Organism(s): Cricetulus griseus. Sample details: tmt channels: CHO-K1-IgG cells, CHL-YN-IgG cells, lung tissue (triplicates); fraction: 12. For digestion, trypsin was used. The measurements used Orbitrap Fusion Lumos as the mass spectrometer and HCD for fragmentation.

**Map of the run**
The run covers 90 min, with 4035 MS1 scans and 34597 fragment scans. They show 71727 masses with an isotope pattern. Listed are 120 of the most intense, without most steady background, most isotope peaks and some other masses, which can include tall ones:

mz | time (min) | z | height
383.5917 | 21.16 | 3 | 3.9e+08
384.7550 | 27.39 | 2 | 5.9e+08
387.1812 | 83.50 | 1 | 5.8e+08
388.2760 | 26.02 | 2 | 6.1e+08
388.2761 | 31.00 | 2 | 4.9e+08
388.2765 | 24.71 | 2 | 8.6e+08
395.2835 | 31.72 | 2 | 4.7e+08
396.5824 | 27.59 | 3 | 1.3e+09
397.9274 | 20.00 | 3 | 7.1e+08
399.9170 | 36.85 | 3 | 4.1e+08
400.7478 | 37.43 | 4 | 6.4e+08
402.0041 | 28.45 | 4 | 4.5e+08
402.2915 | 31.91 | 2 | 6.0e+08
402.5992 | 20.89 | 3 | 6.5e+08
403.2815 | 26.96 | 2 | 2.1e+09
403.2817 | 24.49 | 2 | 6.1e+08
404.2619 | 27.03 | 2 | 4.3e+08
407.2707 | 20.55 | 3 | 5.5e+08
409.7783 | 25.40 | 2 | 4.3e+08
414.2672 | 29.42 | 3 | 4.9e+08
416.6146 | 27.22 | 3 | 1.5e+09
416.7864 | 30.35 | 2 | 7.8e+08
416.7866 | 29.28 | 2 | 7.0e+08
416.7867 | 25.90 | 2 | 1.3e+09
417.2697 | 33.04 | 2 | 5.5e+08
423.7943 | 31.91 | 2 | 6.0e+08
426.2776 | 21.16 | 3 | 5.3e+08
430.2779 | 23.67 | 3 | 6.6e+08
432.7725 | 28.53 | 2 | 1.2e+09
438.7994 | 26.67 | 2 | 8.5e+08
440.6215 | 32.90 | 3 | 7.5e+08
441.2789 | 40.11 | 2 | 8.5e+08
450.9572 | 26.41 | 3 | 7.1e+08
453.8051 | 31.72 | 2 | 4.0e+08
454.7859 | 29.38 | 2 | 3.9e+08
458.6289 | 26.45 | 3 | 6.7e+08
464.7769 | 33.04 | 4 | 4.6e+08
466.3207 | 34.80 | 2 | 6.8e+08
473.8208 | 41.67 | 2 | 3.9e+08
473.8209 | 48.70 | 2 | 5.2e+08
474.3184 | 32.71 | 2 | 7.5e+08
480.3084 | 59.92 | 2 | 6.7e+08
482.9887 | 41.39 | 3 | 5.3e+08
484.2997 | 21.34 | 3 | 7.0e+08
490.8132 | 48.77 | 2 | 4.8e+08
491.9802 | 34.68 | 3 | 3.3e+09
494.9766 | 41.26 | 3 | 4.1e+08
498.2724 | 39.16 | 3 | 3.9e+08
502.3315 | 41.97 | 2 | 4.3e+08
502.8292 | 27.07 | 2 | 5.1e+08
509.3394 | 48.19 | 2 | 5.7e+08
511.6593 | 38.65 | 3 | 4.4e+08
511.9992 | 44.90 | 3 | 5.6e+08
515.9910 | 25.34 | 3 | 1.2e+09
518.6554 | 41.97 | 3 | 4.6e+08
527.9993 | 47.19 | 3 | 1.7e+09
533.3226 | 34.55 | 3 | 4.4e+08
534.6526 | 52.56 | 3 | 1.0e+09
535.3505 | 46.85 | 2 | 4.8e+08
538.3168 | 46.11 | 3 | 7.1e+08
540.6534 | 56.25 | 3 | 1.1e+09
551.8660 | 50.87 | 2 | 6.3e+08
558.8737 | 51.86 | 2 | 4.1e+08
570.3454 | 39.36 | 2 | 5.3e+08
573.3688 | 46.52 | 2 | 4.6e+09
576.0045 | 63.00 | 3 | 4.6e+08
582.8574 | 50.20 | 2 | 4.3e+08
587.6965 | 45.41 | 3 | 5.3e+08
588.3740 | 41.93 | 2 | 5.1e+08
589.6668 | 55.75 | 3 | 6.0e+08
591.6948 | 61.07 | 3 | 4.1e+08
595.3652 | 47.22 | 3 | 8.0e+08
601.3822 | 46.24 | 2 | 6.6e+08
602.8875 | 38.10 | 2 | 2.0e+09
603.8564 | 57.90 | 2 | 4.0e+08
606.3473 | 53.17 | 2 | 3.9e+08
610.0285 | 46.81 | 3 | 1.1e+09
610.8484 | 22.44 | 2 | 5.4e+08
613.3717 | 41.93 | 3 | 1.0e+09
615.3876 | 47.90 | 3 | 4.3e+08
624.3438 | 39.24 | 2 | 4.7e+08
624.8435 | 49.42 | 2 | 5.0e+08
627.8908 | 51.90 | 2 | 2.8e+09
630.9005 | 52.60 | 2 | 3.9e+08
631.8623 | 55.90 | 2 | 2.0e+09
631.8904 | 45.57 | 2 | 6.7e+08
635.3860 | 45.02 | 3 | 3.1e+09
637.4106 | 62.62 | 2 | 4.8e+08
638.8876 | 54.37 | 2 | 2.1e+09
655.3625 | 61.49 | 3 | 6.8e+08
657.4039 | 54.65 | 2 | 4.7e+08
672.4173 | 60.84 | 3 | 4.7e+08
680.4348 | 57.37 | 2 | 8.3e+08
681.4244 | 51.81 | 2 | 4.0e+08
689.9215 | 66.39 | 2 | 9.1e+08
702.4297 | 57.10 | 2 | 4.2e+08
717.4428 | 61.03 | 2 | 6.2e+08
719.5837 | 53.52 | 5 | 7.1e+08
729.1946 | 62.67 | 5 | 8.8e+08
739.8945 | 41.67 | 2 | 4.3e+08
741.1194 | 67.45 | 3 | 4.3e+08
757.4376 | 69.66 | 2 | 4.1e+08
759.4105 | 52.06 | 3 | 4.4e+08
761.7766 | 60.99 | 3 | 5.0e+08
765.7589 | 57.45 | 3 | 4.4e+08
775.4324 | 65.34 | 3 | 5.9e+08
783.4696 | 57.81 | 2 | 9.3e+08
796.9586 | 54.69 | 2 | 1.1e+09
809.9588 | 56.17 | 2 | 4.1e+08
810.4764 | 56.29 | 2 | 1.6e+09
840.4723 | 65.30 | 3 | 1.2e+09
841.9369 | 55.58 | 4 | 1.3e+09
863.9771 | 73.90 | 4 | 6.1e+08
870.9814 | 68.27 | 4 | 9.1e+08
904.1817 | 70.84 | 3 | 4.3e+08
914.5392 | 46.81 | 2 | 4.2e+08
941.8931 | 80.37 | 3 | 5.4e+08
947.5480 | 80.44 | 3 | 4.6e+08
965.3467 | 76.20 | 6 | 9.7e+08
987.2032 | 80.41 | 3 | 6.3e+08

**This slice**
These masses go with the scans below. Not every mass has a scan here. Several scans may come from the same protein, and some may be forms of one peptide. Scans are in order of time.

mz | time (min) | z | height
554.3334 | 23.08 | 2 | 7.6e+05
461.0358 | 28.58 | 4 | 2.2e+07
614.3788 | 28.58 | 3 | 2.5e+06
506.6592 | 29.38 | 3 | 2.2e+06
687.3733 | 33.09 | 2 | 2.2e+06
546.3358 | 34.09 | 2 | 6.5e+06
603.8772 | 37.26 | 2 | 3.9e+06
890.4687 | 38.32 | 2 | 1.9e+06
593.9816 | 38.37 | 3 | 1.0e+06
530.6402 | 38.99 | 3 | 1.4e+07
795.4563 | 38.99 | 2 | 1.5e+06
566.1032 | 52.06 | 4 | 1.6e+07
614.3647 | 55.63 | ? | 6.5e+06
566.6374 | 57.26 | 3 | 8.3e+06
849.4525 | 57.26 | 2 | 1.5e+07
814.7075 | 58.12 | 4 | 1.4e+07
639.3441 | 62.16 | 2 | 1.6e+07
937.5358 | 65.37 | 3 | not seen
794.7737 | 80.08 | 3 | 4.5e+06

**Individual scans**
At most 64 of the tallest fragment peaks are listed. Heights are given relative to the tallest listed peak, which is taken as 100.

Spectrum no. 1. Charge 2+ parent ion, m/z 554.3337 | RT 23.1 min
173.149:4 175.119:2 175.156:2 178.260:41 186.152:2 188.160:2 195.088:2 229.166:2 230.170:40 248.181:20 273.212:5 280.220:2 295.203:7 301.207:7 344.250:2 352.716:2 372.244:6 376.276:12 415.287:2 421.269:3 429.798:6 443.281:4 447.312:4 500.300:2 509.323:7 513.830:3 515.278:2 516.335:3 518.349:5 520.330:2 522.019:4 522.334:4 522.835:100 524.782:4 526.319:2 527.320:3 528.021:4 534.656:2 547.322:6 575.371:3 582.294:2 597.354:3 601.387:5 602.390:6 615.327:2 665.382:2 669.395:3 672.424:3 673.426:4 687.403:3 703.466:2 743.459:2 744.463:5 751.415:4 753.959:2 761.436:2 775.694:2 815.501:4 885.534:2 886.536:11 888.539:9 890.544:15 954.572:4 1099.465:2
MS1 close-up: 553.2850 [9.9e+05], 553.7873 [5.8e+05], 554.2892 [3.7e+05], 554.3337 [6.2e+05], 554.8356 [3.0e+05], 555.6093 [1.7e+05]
Fragment assignments:
| m/z | ion |
|---|---|
| 376.276 | y1 |
| 447.312 | y2 |
| 518.349 | y3 |
| 665.382 | y4 |
| 301.207 | b1 |
| 372.244 | b2 |
| 443.281 | b3 |
| 601.387 | y4-CH4SO |
| 672.424 | y5-CH4SO |
| 743.459 | y6-CH4SO |
| 526.319 | b4-CH4SO |
| 597.354 | b5-CH4SO |
| 273.212 | a1 |
| 344.250 | a2 |
| 415.287 | a3 |
| 522.334 | parent-CH4SO^2 |
| 230.170 | cleaved tag |
Peptide call: [TMT6plex]-AAAM[Oxidation]AAK[TMT6plex], 90%

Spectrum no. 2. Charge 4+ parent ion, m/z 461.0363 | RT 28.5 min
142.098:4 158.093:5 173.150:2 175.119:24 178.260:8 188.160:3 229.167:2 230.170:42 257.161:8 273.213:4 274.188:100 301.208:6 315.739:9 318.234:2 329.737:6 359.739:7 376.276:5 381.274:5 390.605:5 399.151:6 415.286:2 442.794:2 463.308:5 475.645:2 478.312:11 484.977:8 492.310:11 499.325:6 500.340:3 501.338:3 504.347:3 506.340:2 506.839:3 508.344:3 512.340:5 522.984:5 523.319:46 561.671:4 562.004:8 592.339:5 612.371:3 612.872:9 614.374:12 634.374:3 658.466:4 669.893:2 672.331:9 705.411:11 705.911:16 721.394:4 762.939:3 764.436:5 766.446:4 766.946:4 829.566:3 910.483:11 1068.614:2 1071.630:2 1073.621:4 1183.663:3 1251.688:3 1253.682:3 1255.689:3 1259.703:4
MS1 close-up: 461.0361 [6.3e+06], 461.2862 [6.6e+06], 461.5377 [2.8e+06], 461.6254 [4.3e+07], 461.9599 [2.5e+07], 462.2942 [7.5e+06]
Fragment assignments:
| m/z | ion |
|---|---|
| 175.119 | y1 |
| 274.188 | y2 |
| 672.331 | y6 |
| 1183.663 | y9 |
| 592.339 | y9^2 |
| 301.208 | b1 |
| 658.466 | b2 |
| 329.737 | b2^2 |
| 390.605 | b5^3 |
| 484.977 | b8^3 |
| 523.319 | b9^3 |
| 158.093 | y1-NH3 |
| 257.161 | y2-NH3 |
| 273.213 | a1 |
| 399.151 | int(PGED) |
| 415.286 | int(GK[TMT6plex]) |
| 512.340 | int(K[TMT6plex]PG) |
| 230.170 | cleaved tag |
Peptide call: [TMT6plex]-AK[TMT6plex]PGK[TMT6plex]PGEDVR, 99%

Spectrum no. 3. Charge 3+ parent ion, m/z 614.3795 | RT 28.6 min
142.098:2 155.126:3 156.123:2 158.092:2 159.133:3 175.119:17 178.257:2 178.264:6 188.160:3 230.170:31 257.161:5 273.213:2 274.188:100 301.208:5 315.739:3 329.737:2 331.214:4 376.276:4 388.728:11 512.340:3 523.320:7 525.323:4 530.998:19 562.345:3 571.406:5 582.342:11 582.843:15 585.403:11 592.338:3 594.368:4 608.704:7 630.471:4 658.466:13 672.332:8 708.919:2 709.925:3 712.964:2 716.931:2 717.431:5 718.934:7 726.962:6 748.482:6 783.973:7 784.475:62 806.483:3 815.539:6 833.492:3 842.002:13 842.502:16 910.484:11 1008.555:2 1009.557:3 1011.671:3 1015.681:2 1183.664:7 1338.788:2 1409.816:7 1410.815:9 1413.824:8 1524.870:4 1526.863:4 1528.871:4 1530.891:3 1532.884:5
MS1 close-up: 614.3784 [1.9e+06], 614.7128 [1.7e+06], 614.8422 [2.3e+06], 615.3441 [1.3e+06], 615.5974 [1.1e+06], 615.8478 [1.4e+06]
Same neutral mass as scan 2, in a different charge state and at about the same time. The peaks in common include scan 2's b1, b2, b2^2, y1, y2, y6, y9 and y9^2.
Fragment assignments:
| m/z | ion |
|---|---|
| 175.119 | y1 |
| 274.188 | y2 |
| 672.332 | y6 |
| 1183.664 | y9 |
| 592.338 | y9^2 |
| 301.208 | b1 |
| 658.466 | b2 |
| 329.737 | b2^2 |
| 585.403 | b5^2 |
| 726.962 | b8^2 |
| 784.475 | b9^2 |
| 158.092 | y1-NH3 |
| 257.161 | y2-NH3 |
| 273.213 | a1 |
| 630.471 | a2 |
| 608.704 | parent-NH3^3 |
| 512.340 | int(K[TMT6plex]PG) |
| 230.170 | cleaved tag |
Peptide call: [TMT6plex]-AK[TMT6plex]PGK[TMT6plex]PGEDVR, 99%

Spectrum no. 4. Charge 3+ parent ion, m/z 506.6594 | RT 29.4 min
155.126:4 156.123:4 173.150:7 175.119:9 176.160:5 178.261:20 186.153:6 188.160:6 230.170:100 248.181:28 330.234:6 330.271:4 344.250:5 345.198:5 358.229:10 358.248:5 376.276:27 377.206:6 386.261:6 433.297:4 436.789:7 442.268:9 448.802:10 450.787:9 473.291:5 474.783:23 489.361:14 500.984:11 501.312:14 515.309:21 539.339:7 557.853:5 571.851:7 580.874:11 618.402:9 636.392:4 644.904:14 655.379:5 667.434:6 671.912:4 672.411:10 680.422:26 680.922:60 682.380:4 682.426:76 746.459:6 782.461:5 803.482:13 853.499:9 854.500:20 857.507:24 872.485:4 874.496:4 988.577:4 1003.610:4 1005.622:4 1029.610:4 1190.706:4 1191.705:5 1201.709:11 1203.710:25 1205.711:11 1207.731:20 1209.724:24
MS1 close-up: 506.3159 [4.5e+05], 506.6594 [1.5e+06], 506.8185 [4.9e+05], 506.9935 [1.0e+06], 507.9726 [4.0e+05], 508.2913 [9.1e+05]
Fragment assignments:
| m/z | ion |
|---|---|
| 376.276 | y1 |
| 489.361 | y2 |
| 618.402 | y3 |
| 746.459 | y4 |
| 803.482 | y5 |
| 580.874 | y6^2 |
| 358.229 | b1 |
| 358.248 | b2^2 |
| 450.787 | b4^2 |
| 1029.610 | b5 |
| 515.309 | b5^2 |
| 571.851 | b6^2 |
| 330.234 | a1 |
| 500.984 | parent-NH3^3 |
| 230.170 | cleaved tag |
Peptide call: [TMT6plex]-QK[TMT6plex]GQEIK[TMT6plex], 99%

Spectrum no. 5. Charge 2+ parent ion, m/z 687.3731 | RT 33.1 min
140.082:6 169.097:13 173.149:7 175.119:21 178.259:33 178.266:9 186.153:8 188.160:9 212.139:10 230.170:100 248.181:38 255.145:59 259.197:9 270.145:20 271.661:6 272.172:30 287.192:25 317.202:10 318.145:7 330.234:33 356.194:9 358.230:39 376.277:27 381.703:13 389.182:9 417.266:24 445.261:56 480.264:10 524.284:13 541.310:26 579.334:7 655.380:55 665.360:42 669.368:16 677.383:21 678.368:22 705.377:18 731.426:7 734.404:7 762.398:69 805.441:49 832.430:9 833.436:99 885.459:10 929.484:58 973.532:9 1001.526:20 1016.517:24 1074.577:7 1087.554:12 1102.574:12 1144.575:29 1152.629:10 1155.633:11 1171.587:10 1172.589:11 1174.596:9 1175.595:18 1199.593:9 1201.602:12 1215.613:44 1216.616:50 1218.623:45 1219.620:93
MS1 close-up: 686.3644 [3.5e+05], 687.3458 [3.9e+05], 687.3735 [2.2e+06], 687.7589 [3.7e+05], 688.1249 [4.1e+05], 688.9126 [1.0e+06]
Fragment assignments:
| m/z | ion |
|---|---|
| 175.119 | y1 |
| 272.172 | y2 |
| 541.310 | y5 |
| 669.368 | y7 |
| 832.430 | y8 |
| 929.484 | y9 |
| 1016.517 | y10 |
| 1087.554 | y11 |
| 287.192 | b1 |
| 358.230 | b2 |
| 445.261 | b3 |
| 705.377 | b5 |
| 762.398 | b6 |
| 833.436 | b7 |
| 1001.526 | b9 |
| 1102.574 | b10 |
| 255.145 | y2-NH3 |
| 356.194 | y3-NH3 |
| 524.284 | y5-NH3 |
| 259.197 | a1 |
| 330.234 | a2 |
| 417.266 | a3 |
| 677.383 | a5 |
| 734.404 | a6 |
| 805.441 | a7 |
| 973.532 | a9 |
| 1074.577 | a10 |
| 678.368 | parent-H2O^2 |
| 169.097 | int(AP) |
| 270.145 | int(PAT) |
| 318.145 | int(PYG) |
| 389.182 | int(PYGA) |
| 230.170 | cleaved tag |
Peptide call: [TMT6plex]-GASPYGAPATPR, 99%

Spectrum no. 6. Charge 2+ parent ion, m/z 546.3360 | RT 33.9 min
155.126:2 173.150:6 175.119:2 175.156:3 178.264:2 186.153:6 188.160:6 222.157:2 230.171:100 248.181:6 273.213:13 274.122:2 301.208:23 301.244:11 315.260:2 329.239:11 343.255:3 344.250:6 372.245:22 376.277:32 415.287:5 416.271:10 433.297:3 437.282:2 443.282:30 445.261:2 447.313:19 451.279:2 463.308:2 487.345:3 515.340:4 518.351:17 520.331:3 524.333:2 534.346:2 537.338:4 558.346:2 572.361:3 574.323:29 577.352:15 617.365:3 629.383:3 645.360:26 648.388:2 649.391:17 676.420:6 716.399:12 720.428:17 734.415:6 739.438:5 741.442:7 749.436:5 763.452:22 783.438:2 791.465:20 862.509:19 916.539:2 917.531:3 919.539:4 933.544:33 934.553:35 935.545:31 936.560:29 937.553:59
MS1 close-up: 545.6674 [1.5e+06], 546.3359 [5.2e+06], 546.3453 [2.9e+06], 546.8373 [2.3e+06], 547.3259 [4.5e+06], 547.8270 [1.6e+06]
Relative to scan 1, the neutral mass is about 16.00 Da lighter. The peaks in common include that scan's b1, b2, b3, y1, y2 and y3. Shifted by that mass: that scan's y4 to 649.391.
Fragment assignments:
| m/z | ion |
|---|---|
| 376.277 | y1 |
| 447.313 | y2 |
| 518.351 | y3 |
| 649.391 | y4 |
| 720.428 | y5 |
| 791.465 | y6 |
| 301.208 | b1 |
| 372.245 | b2 |
| 443.282 | b3 |
| 574.323 | b4 |
| 645.360 | b5 |
| 716.399 | b6 |
| 273.213 | a1 |
| 344.250 | a2 |
| 415.287 | a3 |
| 617.365 | a5 |
| 274.122 | int(AAM) |
| 230.171 | cleaved tag |
Peptide call: [TMT6plex]-AAAMAAK[TMT6plex], 99%

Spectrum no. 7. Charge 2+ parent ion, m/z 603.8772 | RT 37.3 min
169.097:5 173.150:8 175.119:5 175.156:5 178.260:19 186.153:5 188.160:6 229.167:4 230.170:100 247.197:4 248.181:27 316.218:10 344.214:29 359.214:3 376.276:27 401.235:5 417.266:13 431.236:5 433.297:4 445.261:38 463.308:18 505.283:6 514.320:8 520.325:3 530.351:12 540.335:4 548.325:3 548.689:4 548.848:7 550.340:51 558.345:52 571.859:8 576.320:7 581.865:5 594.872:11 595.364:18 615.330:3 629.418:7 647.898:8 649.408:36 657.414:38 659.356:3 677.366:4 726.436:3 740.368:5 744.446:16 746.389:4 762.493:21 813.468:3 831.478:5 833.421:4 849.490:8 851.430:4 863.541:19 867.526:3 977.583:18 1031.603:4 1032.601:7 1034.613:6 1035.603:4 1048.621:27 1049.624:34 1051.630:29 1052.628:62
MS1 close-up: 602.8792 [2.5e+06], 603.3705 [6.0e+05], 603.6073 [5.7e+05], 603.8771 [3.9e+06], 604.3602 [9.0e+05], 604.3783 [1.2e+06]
Fragment assignments:
| m/z | ion |
|---|---|
| 376.276 | y1 |
| 463.308 | y2 |
| 550.340 | y3 |
| 649.408 | y4 |
| 762.493 | y5 |
| 863.541 | y6 |
| 344.214 | b1 |
| 445.261 | b2 |
| 558.345 | b3 |
| 657.414 | b4 |
| 744.446 | b5 |
| 831.478 | b6 |
| 540.335 | b3-H2O |
| 726.436 | b5-H2O |
| 813.468 | b6-H2O |
| 316.218 | a1 |
| 417.266 | a2 |
| 530.351 | a3 |
| 629.418 | a4 |
| 594.872 | parent-H2O^2 |
| 595.364 | parent-NH3^2 |
| 230.170 | cleaved tag |
Peptide call: [TMT6plex]-NTLVSSK[TMT6plex], 99%

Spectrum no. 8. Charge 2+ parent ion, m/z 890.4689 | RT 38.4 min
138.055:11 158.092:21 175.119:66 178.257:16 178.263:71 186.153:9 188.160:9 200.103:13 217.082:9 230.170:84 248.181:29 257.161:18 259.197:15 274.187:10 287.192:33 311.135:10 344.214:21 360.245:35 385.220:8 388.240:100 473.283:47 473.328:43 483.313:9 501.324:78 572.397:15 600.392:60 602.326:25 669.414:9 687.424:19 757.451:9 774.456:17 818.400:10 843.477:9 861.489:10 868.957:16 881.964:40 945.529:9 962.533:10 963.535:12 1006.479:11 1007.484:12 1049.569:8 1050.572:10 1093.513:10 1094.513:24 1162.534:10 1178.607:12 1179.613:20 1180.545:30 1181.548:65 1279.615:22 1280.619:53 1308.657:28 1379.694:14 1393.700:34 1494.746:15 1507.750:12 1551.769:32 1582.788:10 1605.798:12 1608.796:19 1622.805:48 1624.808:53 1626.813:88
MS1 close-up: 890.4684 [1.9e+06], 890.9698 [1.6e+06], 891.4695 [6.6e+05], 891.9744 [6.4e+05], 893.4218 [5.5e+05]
Fragment assignments:
| m/z | ion |
|---|---|
| 175.119 | y1 |
| 274.187 | y2 |
| 473.283 | y4 |
| 602.326 | y5 |
| 818.400 | y7 |
| 1006.479 | y9 |
| 1093.513 | y10 |
| 1180.545 | y11 |
| 1279.615 | y12 |
| 287.192 | b1 |
| 388.240 | b2 |
| 501.324 | b3 |
| 600.392 | b4 |
| 687.424 | b5 |
| 774.456 | b6 |
| 861.489 | b7 |
| 962.533 | b8 |
| 1049.569 | b9 |
| 1178.607 | b10 |
| 158.092 | y1-NH3 |
| 257.161 | y2-NH3 |
| 385.220 | y3-NH3 |
| 1162.534 | y11-H2O |
| 483.313 | b3-H2O |
| 669.414 | b5-H2O |
| 843.477 | b7-H2O |
| 259.197 | a1 |
| 360.245 | a2 |
| 473.328 | a3 |
| 572.397 | a4 |
| 200.103 | int(AQ) |
| 217.082 | int(SE) |
| 230.170 | cleaved tag |
| 1007.484 | y9 isotope |
| 1050.572 | b9 isotope |
Peptide call: [TMT6plex]-GTIVSSSTSEEAQVR, 99%

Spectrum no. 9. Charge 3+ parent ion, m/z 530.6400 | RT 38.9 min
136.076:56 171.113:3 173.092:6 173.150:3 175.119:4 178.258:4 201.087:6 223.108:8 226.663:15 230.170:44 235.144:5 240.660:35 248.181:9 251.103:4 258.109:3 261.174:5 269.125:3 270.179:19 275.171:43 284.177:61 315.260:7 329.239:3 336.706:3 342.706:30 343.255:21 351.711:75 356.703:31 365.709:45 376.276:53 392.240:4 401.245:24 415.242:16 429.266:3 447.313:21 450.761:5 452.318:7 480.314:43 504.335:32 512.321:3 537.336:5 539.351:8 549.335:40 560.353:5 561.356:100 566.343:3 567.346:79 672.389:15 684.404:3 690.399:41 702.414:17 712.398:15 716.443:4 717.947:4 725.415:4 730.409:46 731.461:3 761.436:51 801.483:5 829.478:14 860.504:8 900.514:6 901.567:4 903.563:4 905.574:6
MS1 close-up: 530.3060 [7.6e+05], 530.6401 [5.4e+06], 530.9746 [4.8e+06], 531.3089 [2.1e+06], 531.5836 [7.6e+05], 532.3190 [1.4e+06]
Fragment assignments:
| m/z | ion |
|---|---|
| 376.276 | y1 |
| 447.313 | y2 |
| 504.335 | y3 |
| 561.356 | y4 |
| 690.399 | y5 |
| 761.436 | y6 |
| 860.504 | y7 |
| 343.255 | b1 |
| 480.314 | b2 |
| 240.660 | b2^2 |
| 567.346 | b3 |
| 284.177 | b3^2 |
| 730.409 | b4 |
| 365.709 | b4^2 |
| 829.478 | b5 |
| 415.242 | b5^2 |
| 900.514 | b6 |
| 450.761 | b6^2 |
| 672.389 | y5-H2O |
| 549.335 | b3-H2O |
| 275.171 | b3-H2O^2 |
| 712.398 | b4-H2O |
| 356.703 | b4-H2O^2 |
| 315.260 | a1 |
| 452.318 | a2 |
| 539.351 | a3 |
| 702.414 | a4 |
| 801.483 | a5 |
| 171.113 | int(VA) |
| 173.092 | int(AE-CO) |
| 201.087 | int(AE) |
| 223.108 | int(SY-CO) |
| 251.103 | int(SY) |
| 258.109 | int(AEG) |
| 136.076 | immonium Y |
| 230.170 | cleaved tag |
Peptide call: [TMT6plex]-LHSYVAEGGAK[TMT6plex], 99%

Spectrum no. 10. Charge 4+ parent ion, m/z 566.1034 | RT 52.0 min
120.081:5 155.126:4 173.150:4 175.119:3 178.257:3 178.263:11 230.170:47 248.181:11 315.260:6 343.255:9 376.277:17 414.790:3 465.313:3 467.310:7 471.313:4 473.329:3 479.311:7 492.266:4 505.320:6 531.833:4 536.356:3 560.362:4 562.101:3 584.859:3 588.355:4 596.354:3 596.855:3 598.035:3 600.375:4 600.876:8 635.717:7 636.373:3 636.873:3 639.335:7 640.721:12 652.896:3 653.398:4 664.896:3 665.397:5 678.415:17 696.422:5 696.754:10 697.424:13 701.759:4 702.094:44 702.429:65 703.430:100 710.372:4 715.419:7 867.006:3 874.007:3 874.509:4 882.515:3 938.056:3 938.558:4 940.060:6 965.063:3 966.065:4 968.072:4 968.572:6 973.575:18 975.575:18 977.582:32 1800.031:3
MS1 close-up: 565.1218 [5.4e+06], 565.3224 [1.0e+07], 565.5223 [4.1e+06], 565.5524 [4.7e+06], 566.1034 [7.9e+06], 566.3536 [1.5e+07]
Fragment assignments:
| m/z | ion |
|---|---|
| 376.277 | y1 |
| 505.320 | y2 |
| 467.310 | y4^2 |
| 531.833 | y5^2 |
| 596.354 | y6^2 |
| 652.896 | y7^2 |
| 343.255 | b1 |
| 471.313 | b2 |
| 414.790 | b3^2 |
| 479.311 | b4^2 |
| 600.375 | b6^2 |
| 664.896 | b7^2 |
| 315.260 | a1 |
| 230.170 | cleaved tag |
| 596.855 | y6^2 isotope |
| 653.398 | y7^2 isotope |
Peptide call: [TMT6plex]-IQK[TMT6plex]ELEEAK[TMT6plex]EK[TMT6plex], 90%

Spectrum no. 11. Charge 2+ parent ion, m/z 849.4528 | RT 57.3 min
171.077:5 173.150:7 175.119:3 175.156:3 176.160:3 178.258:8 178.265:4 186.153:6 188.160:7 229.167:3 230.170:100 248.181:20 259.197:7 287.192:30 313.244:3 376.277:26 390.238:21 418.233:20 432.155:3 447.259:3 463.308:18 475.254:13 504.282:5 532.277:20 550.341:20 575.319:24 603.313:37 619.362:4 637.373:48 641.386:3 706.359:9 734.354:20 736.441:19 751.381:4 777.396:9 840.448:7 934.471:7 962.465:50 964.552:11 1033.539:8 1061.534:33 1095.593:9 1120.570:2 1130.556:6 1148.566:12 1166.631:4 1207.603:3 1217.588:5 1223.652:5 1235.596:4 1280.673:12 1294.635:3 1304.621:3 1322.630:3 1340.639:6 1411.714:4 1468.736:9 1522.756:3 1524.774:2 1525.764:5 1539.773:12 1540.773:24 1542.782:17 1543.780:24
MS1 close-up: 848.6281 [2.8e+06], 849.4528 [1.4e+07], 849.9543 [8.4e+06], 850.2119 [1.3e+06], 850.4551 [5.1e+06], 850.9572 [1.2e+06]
Fragment assignments:
| m/z | ion |
|---|---|
| 376.277 | y1 |
| 463.308 | y2 |
| 550.341 | y3 |
| 637.373 | y4 |
| 736.441 | y5 |
| 964.552 | y7 |
| 1095.593 | y8 |
| 1166.631 | y9 |
| 1223.652 | y10 |
| 1280.673 | y11 |
| 1411.714 | y12 |
| 706.359 | y12^2 |
| 287.192 | b1 |
| 418.233 | b2 |
| 475.254 | b3 |
| 532.277 | b4 |
| 603.313 | b5 |
| 734.354 | b6 |
| 962.465 | b8 |
| 1061.534 | b9 |
| 1148.566 | b10 |
| 1235.596 | b11 |
| 1322.630 | b12 |
| 619.362 | y4-H2O |
| 1130.556 | b10-H2O |
| 1217.588 | b11-H2O |
| 1304.621 | b12-H2O |
| 259.197 | a1 |
| 390.238 | a2 |
| 447.259 | a3 |
| 504.282 | a4 |
| 575.319 | a5 |
| 934.471 | a8 |
| 1033.539 | a9 |
| 1120.570 | a10 |
| 1207.603 | a11 |
| 1294.635 | a12 |
| 840.448 | parent-H2O^2 |
| 230.170 | cleaved tag |
Peptide call: [TMT6plex]-GMGGAMDLVSSSK[TMT6plex], 99%

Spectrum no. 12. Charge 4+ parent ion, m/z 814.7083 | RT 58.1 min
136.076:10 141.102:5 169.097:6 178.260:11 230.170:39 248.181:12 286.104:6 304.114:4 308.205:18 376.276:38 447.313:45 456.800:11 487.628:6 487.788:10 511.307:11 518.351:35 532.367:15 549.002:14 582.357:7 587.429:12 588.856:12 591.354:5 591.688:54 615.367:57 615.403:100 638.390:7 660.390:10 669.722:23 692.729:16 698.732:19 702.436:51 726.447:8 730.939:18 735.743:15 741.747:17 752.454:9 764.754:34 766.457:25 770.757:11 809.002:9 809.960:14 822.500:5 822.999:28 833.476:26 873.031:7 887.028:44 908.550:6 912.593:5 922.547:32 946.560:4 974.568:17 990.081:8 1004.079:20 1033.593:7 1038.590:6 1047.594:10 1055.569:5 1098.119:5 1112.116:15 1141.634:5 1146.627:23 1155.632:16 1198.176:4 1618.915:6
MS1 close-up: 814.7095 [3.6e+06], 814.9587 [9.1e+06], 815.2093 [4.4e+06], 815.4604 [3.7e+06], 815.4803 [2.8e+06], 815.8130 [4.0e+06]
Fragment assignments:
| m/z | ion |
|---|---|
| 376.276 | y1 |
| 447.313 | y2 |
| 518.351 | y3 |
| 615.403 | y4 |
| 308.205 | y4^2 |
| 702.436 | y5 |
| 833.476 | y6 |
| 946.560 | y7 |
| 1033.593 | y8 |
| 1141.634 | y17^2 |
| 587.429 | b1 |
| 974.568 | b5 |
| 487.788 | b5^2 |
| 730.939 | b7^2 |
| 487.628 | b7^3 |
| 766.457 | b8^2 |
| 511.307 | b8^3 |
| 822.999 | b9^2 |
| 549.002 | b9^3 |
| 887.028 | b10^2 |
| 591.688 | b10^3 |
| 922.547 | b11^2 |
| 615.367 | b11^3 |
| 1004.079 | b12^2 |
| 669.722 | b12^3 |
| 1047.594 | b13^2 |
| 698.732 | b13^3 |
| 1112.116 | b14^2 |
| 741.747 | b14^3 |
| 1155.632 | b15^2 |
| 770.757 | b15^3 |
| 1038.590 | b13-H2O^2 |
| 1146.627 | b15-H2O^2 |
| 141.102 | int(PA-CO) |
| 169.097 | int(PA) |
| 286.104 | int(SES-H2O) |
| 304.114 | int(SES) |
| 136.076 | immonium Y |
| 230.170 | cleaved tag |
Peptide call: [TMT6plex]-K[TMT6plex]GSQDK[TMT6plex]EAIQAYSESLMSPAAK[TMT6plex], 99%

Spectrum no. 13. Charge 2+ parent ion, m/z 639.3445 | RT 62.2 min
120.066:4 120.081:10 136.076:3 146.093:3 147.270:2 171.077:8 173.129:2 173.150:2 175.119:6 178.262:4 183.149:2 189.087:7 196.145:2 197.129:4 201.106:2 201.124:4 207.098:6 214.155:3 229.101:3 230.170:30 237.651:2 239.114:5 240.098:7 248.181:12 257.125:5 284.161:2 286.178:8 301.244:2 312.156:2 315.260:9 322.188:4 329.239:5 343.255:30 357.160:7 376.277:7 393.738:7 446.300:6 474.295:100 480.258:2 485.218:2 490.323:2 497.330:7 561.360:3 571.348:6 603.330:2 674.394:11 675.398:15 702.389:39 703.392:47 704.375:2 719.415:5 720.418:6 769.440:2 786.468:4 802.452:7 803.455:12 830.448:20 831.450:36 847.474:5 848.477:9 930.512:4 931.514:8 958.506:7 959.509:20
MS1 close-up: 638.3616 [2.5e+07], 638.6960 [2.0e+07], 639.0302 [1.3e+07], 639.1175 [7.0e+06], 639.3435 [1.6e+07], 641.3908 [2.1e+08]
Fragment assignments:
| m/z | ion |
|---|---|
| 120.066 | y1 |
| 207.098 | y2 |
| 343.255 | b1 |
| 474.295 | b2 |
| 571.348 | b3 |
| 702.389 | b4 |
| 830.448 | b5 |
| 958.506 | b6 |
| 189.087 | y2-H2O |
| 315.260 | a1 |
| 446.300 | a2 |
| 674.394 | a4 |
| 802.452 | a5 |
| 930.512 | a6 |
| 357.160 | int(PMQ) |
| 485.218 | int(PMQQ) |
| 230.170 | cleaved tag |
Peptide call: [TMT6plex]-LMPMQQIST, 99%

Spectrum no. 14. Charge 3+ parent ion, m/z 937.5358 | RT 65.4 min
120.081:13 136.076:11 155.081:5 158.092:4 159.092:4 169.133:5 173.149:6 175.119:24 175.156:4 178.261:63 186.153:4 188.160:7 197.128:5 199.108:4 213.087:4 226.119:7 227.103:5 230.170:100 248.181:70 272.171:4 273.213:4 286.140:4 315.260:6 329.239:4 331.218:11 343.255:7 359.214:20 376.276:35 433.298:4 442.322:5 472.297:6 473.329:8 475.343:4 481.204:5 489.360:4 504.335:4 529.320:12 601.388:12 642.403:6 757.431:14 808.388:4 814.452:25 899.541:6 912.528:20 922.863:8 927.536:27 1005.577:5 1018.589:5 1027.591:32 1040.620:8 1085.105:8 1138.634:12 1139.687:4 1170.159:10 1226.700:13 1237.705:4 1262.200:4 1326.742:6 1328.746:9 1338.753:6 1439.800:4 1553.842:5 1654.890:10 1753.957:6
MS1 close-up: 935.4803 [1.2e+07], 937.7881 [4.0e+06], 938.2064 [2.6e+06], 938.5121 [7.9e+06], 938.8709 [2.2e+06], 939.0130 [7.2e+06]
Fragment assignments:
| m/z | ion |
|---|---|
| 175.119 | y1 |
| 912.528 | y9 |
| 1027.591 | y20^2 |
| 1085.105 | y21^2 |
| 1170.159 | y23^2 |
| 359.214 | b1 |
| 472.297 | b2 |
| 529.320 | b3 |
| 642.403 | b4 |
| 757.431 | b5 |
| 814.452 | b6 |
| 927.536 | b7 |
| 1040.620 | b8 |
| 1139.687 | b9 |
| 1262.200 | b23^2 |
| 158.092 | y1-NH3 |
| 1138.634 | y11-NH3 |
| 1237.705 | y12-NH3 |
| 1338.753 | y13-NH3 |
| 1439.800 | y14-NH3 |
| 1553.842 | y15-NH3 |
| 1654.890 | y16-NH3 |
| 1753.957 | y17-NH3 |
| 1018.589 | y20-H2O^2 |
| 331.218 | a1 |
| 899.541 | a7 |
| 286.140 | int(GID) |
| 230.170 | cleaved tag |
Peptide call: [TMT6plex]-ELGIDGLIVTNTTVSRPTGLQGALR, 99%

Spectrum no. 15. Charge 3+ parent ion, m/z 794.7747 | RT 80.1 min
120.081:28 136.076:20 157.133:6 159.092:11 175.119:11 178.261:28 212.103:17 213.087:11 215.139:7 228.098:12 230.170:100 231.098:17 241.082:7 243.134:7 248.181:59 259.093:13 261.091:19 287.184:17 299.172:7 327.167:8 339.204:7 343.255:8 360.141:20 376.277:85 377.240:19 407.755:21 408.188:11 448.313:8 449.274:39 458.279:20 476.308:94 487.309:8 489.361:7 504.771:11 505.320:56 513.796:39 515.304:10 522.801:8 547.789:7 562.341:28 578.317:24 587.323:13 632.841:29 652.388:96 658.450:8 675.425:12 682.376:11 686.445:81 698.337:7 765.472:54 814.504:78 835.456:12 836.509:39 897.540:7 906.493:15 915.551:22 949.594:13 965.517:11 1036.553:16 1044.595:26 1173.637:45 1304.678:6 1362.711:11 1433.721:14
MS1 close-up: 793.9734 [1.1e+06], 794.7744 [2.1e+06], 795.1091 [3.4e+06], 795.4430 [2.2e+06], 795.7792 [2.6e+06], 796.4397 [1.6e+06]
Fragment assignments:
| m/z | ion |
|---|---|
| 376.277 | y1 |
| 505.320 | y2 |
| 652.388 | y3 |
| 765.472 | y4 |
| 836.509 | y5 |
| 949.594 | y6 |
| 377.240 | b1 |
| 476.308 | b2 |
| 686.445 | b4 |
| 814.504 | b5 |
| 915.551 | b6 |
| 1044.595 | b7 |
| 1173.637 | b8 |
| 1304.678 | b9 |
| 1433.721 | b10 |
| 487.309 | y2-H2O |
| 897.540 | b6-H2O |
| 448.313 | a2 |
| 658.450 | a4 |
| 213.087 | int(TE-H2O) |
| 215.139 | int(EL-CO) |
| 231.098 | int(TE) |
| 241.082 | int(EE-H2O) |
| 243.134 | int(EL) |
| 259.093 | int(EE) |
| 261.091 | int(EM) |
| 339.204 | int(PIQ) |
| 360.141 | int(TEE) |
| 698.337 | int(PIQTEE) |
| 120.081 | immonium F |
| 230.170 | cleaved tag |
Peptide call: [TMT6plex]-FVPIQTEEMELAIFEK[TMT6plex], 99%

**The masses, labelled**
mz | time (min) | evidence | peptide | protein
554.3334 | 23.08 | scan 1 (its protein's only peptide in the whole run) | [TMT6plex]-AAAM[Oxidation]AAK[TMT6plex] | Mrps15 (rests on one peptide)
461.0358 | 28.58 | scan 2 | [TMT6plex]-AK[TMT6plex]PGK[TMT6plex]PGEDVR | a variant or close relative of Oxct1
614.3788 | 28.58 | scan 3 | [TMT6plex]-AK[TMT6plex]PGK[TMT6plex]PGEDVR | a variant or close relative of Oxct1
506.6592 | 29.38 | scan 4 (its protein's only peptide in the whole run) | [TMT6plex]-QK[TMT6plex]GQEIK[TMT6plex] | Striatin-3 (A0A8C2LBS6) (rests on one peptide)
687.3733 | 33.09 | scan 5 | [TMT6plex]-GASPYGAPATPR | Rif1
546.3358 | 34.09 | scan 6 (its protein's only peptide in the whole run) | [TMT6plex]-AAAMAAK[TMT6plex] | Mrps15 (rests on one peptide)
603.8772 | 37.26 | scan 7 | [TMT6plex]-NTLVSSK[TMT6plex] | Rif1
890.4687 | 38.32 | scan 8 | [TMT6plex]-GTIVSSSTSEEAQVR | Rif1
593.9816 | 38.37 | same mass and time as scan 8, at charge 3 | [TMT6plex]-GTIVSSSTSEEAQVR | Rif1
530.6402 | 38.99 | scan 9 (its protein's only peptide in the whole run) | [TMT6plex]-LHSYVAEGGAK[TMT6plex] | Aldh16a1 (rests on one peptide)
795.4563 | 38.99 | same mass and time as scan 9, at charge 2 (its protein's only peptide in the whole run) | [TMT6plex]-LHSYVAEGGAK[TMT6plex] | Aldh16a1 (rests on one peptide)
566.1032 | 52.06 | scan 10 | [TMT6plex]-IQK[TMT6plex]ELEEAK[TMT6plex]EK[TMT6plex] | Ncbp1
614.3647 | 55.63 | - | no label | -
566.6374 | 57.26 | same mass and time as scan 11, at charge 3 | [TMT6plex]-GMGGAMDLVSSSK[TMT6plex] | Oxct1
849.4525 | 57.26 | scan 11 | [TMT6plex]-GMGGAMDLVSSSK[TMT6plex] | Oxct1
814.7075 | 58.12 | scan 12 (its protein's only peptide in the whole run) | [TMT6plex]-K[TMT6plex]GSQDK[TMT6plex]EAIQAYSESLMSPAAK[TMT6plex] | SCARB1 (rests on one peptide)
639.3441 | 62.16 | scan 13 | [TMT6plex]-LMPMQQIST | Oxct1
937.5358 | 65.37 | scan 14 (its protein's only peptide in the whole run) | [TMT6plex]-ELGIDGLIVTNTTVSRPTGLQGALR | Dhodh (rests on one peptide)
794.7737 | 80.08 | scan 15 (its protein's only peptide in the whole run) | [TMT6plex]-FVPIQTEEMELAIFEK[TMT6plex] | Epb41l5 (rests on one peptide)

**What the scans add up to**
- Scans 2, 3, 11 and 13: 3 peptides of Succinyl-CoA:3-ketoacid-coenzyme A transferase (Oxct1, G3HHF3) or of its close relatives.
- Scans 5, 7 and 8: 3 peptides of Telomere-associated protein RIF1 (Rif1, A0A9J7G6T6). These scans cover residues 399-410, 1174-1180 and 2002-2016 of its 2429 residues.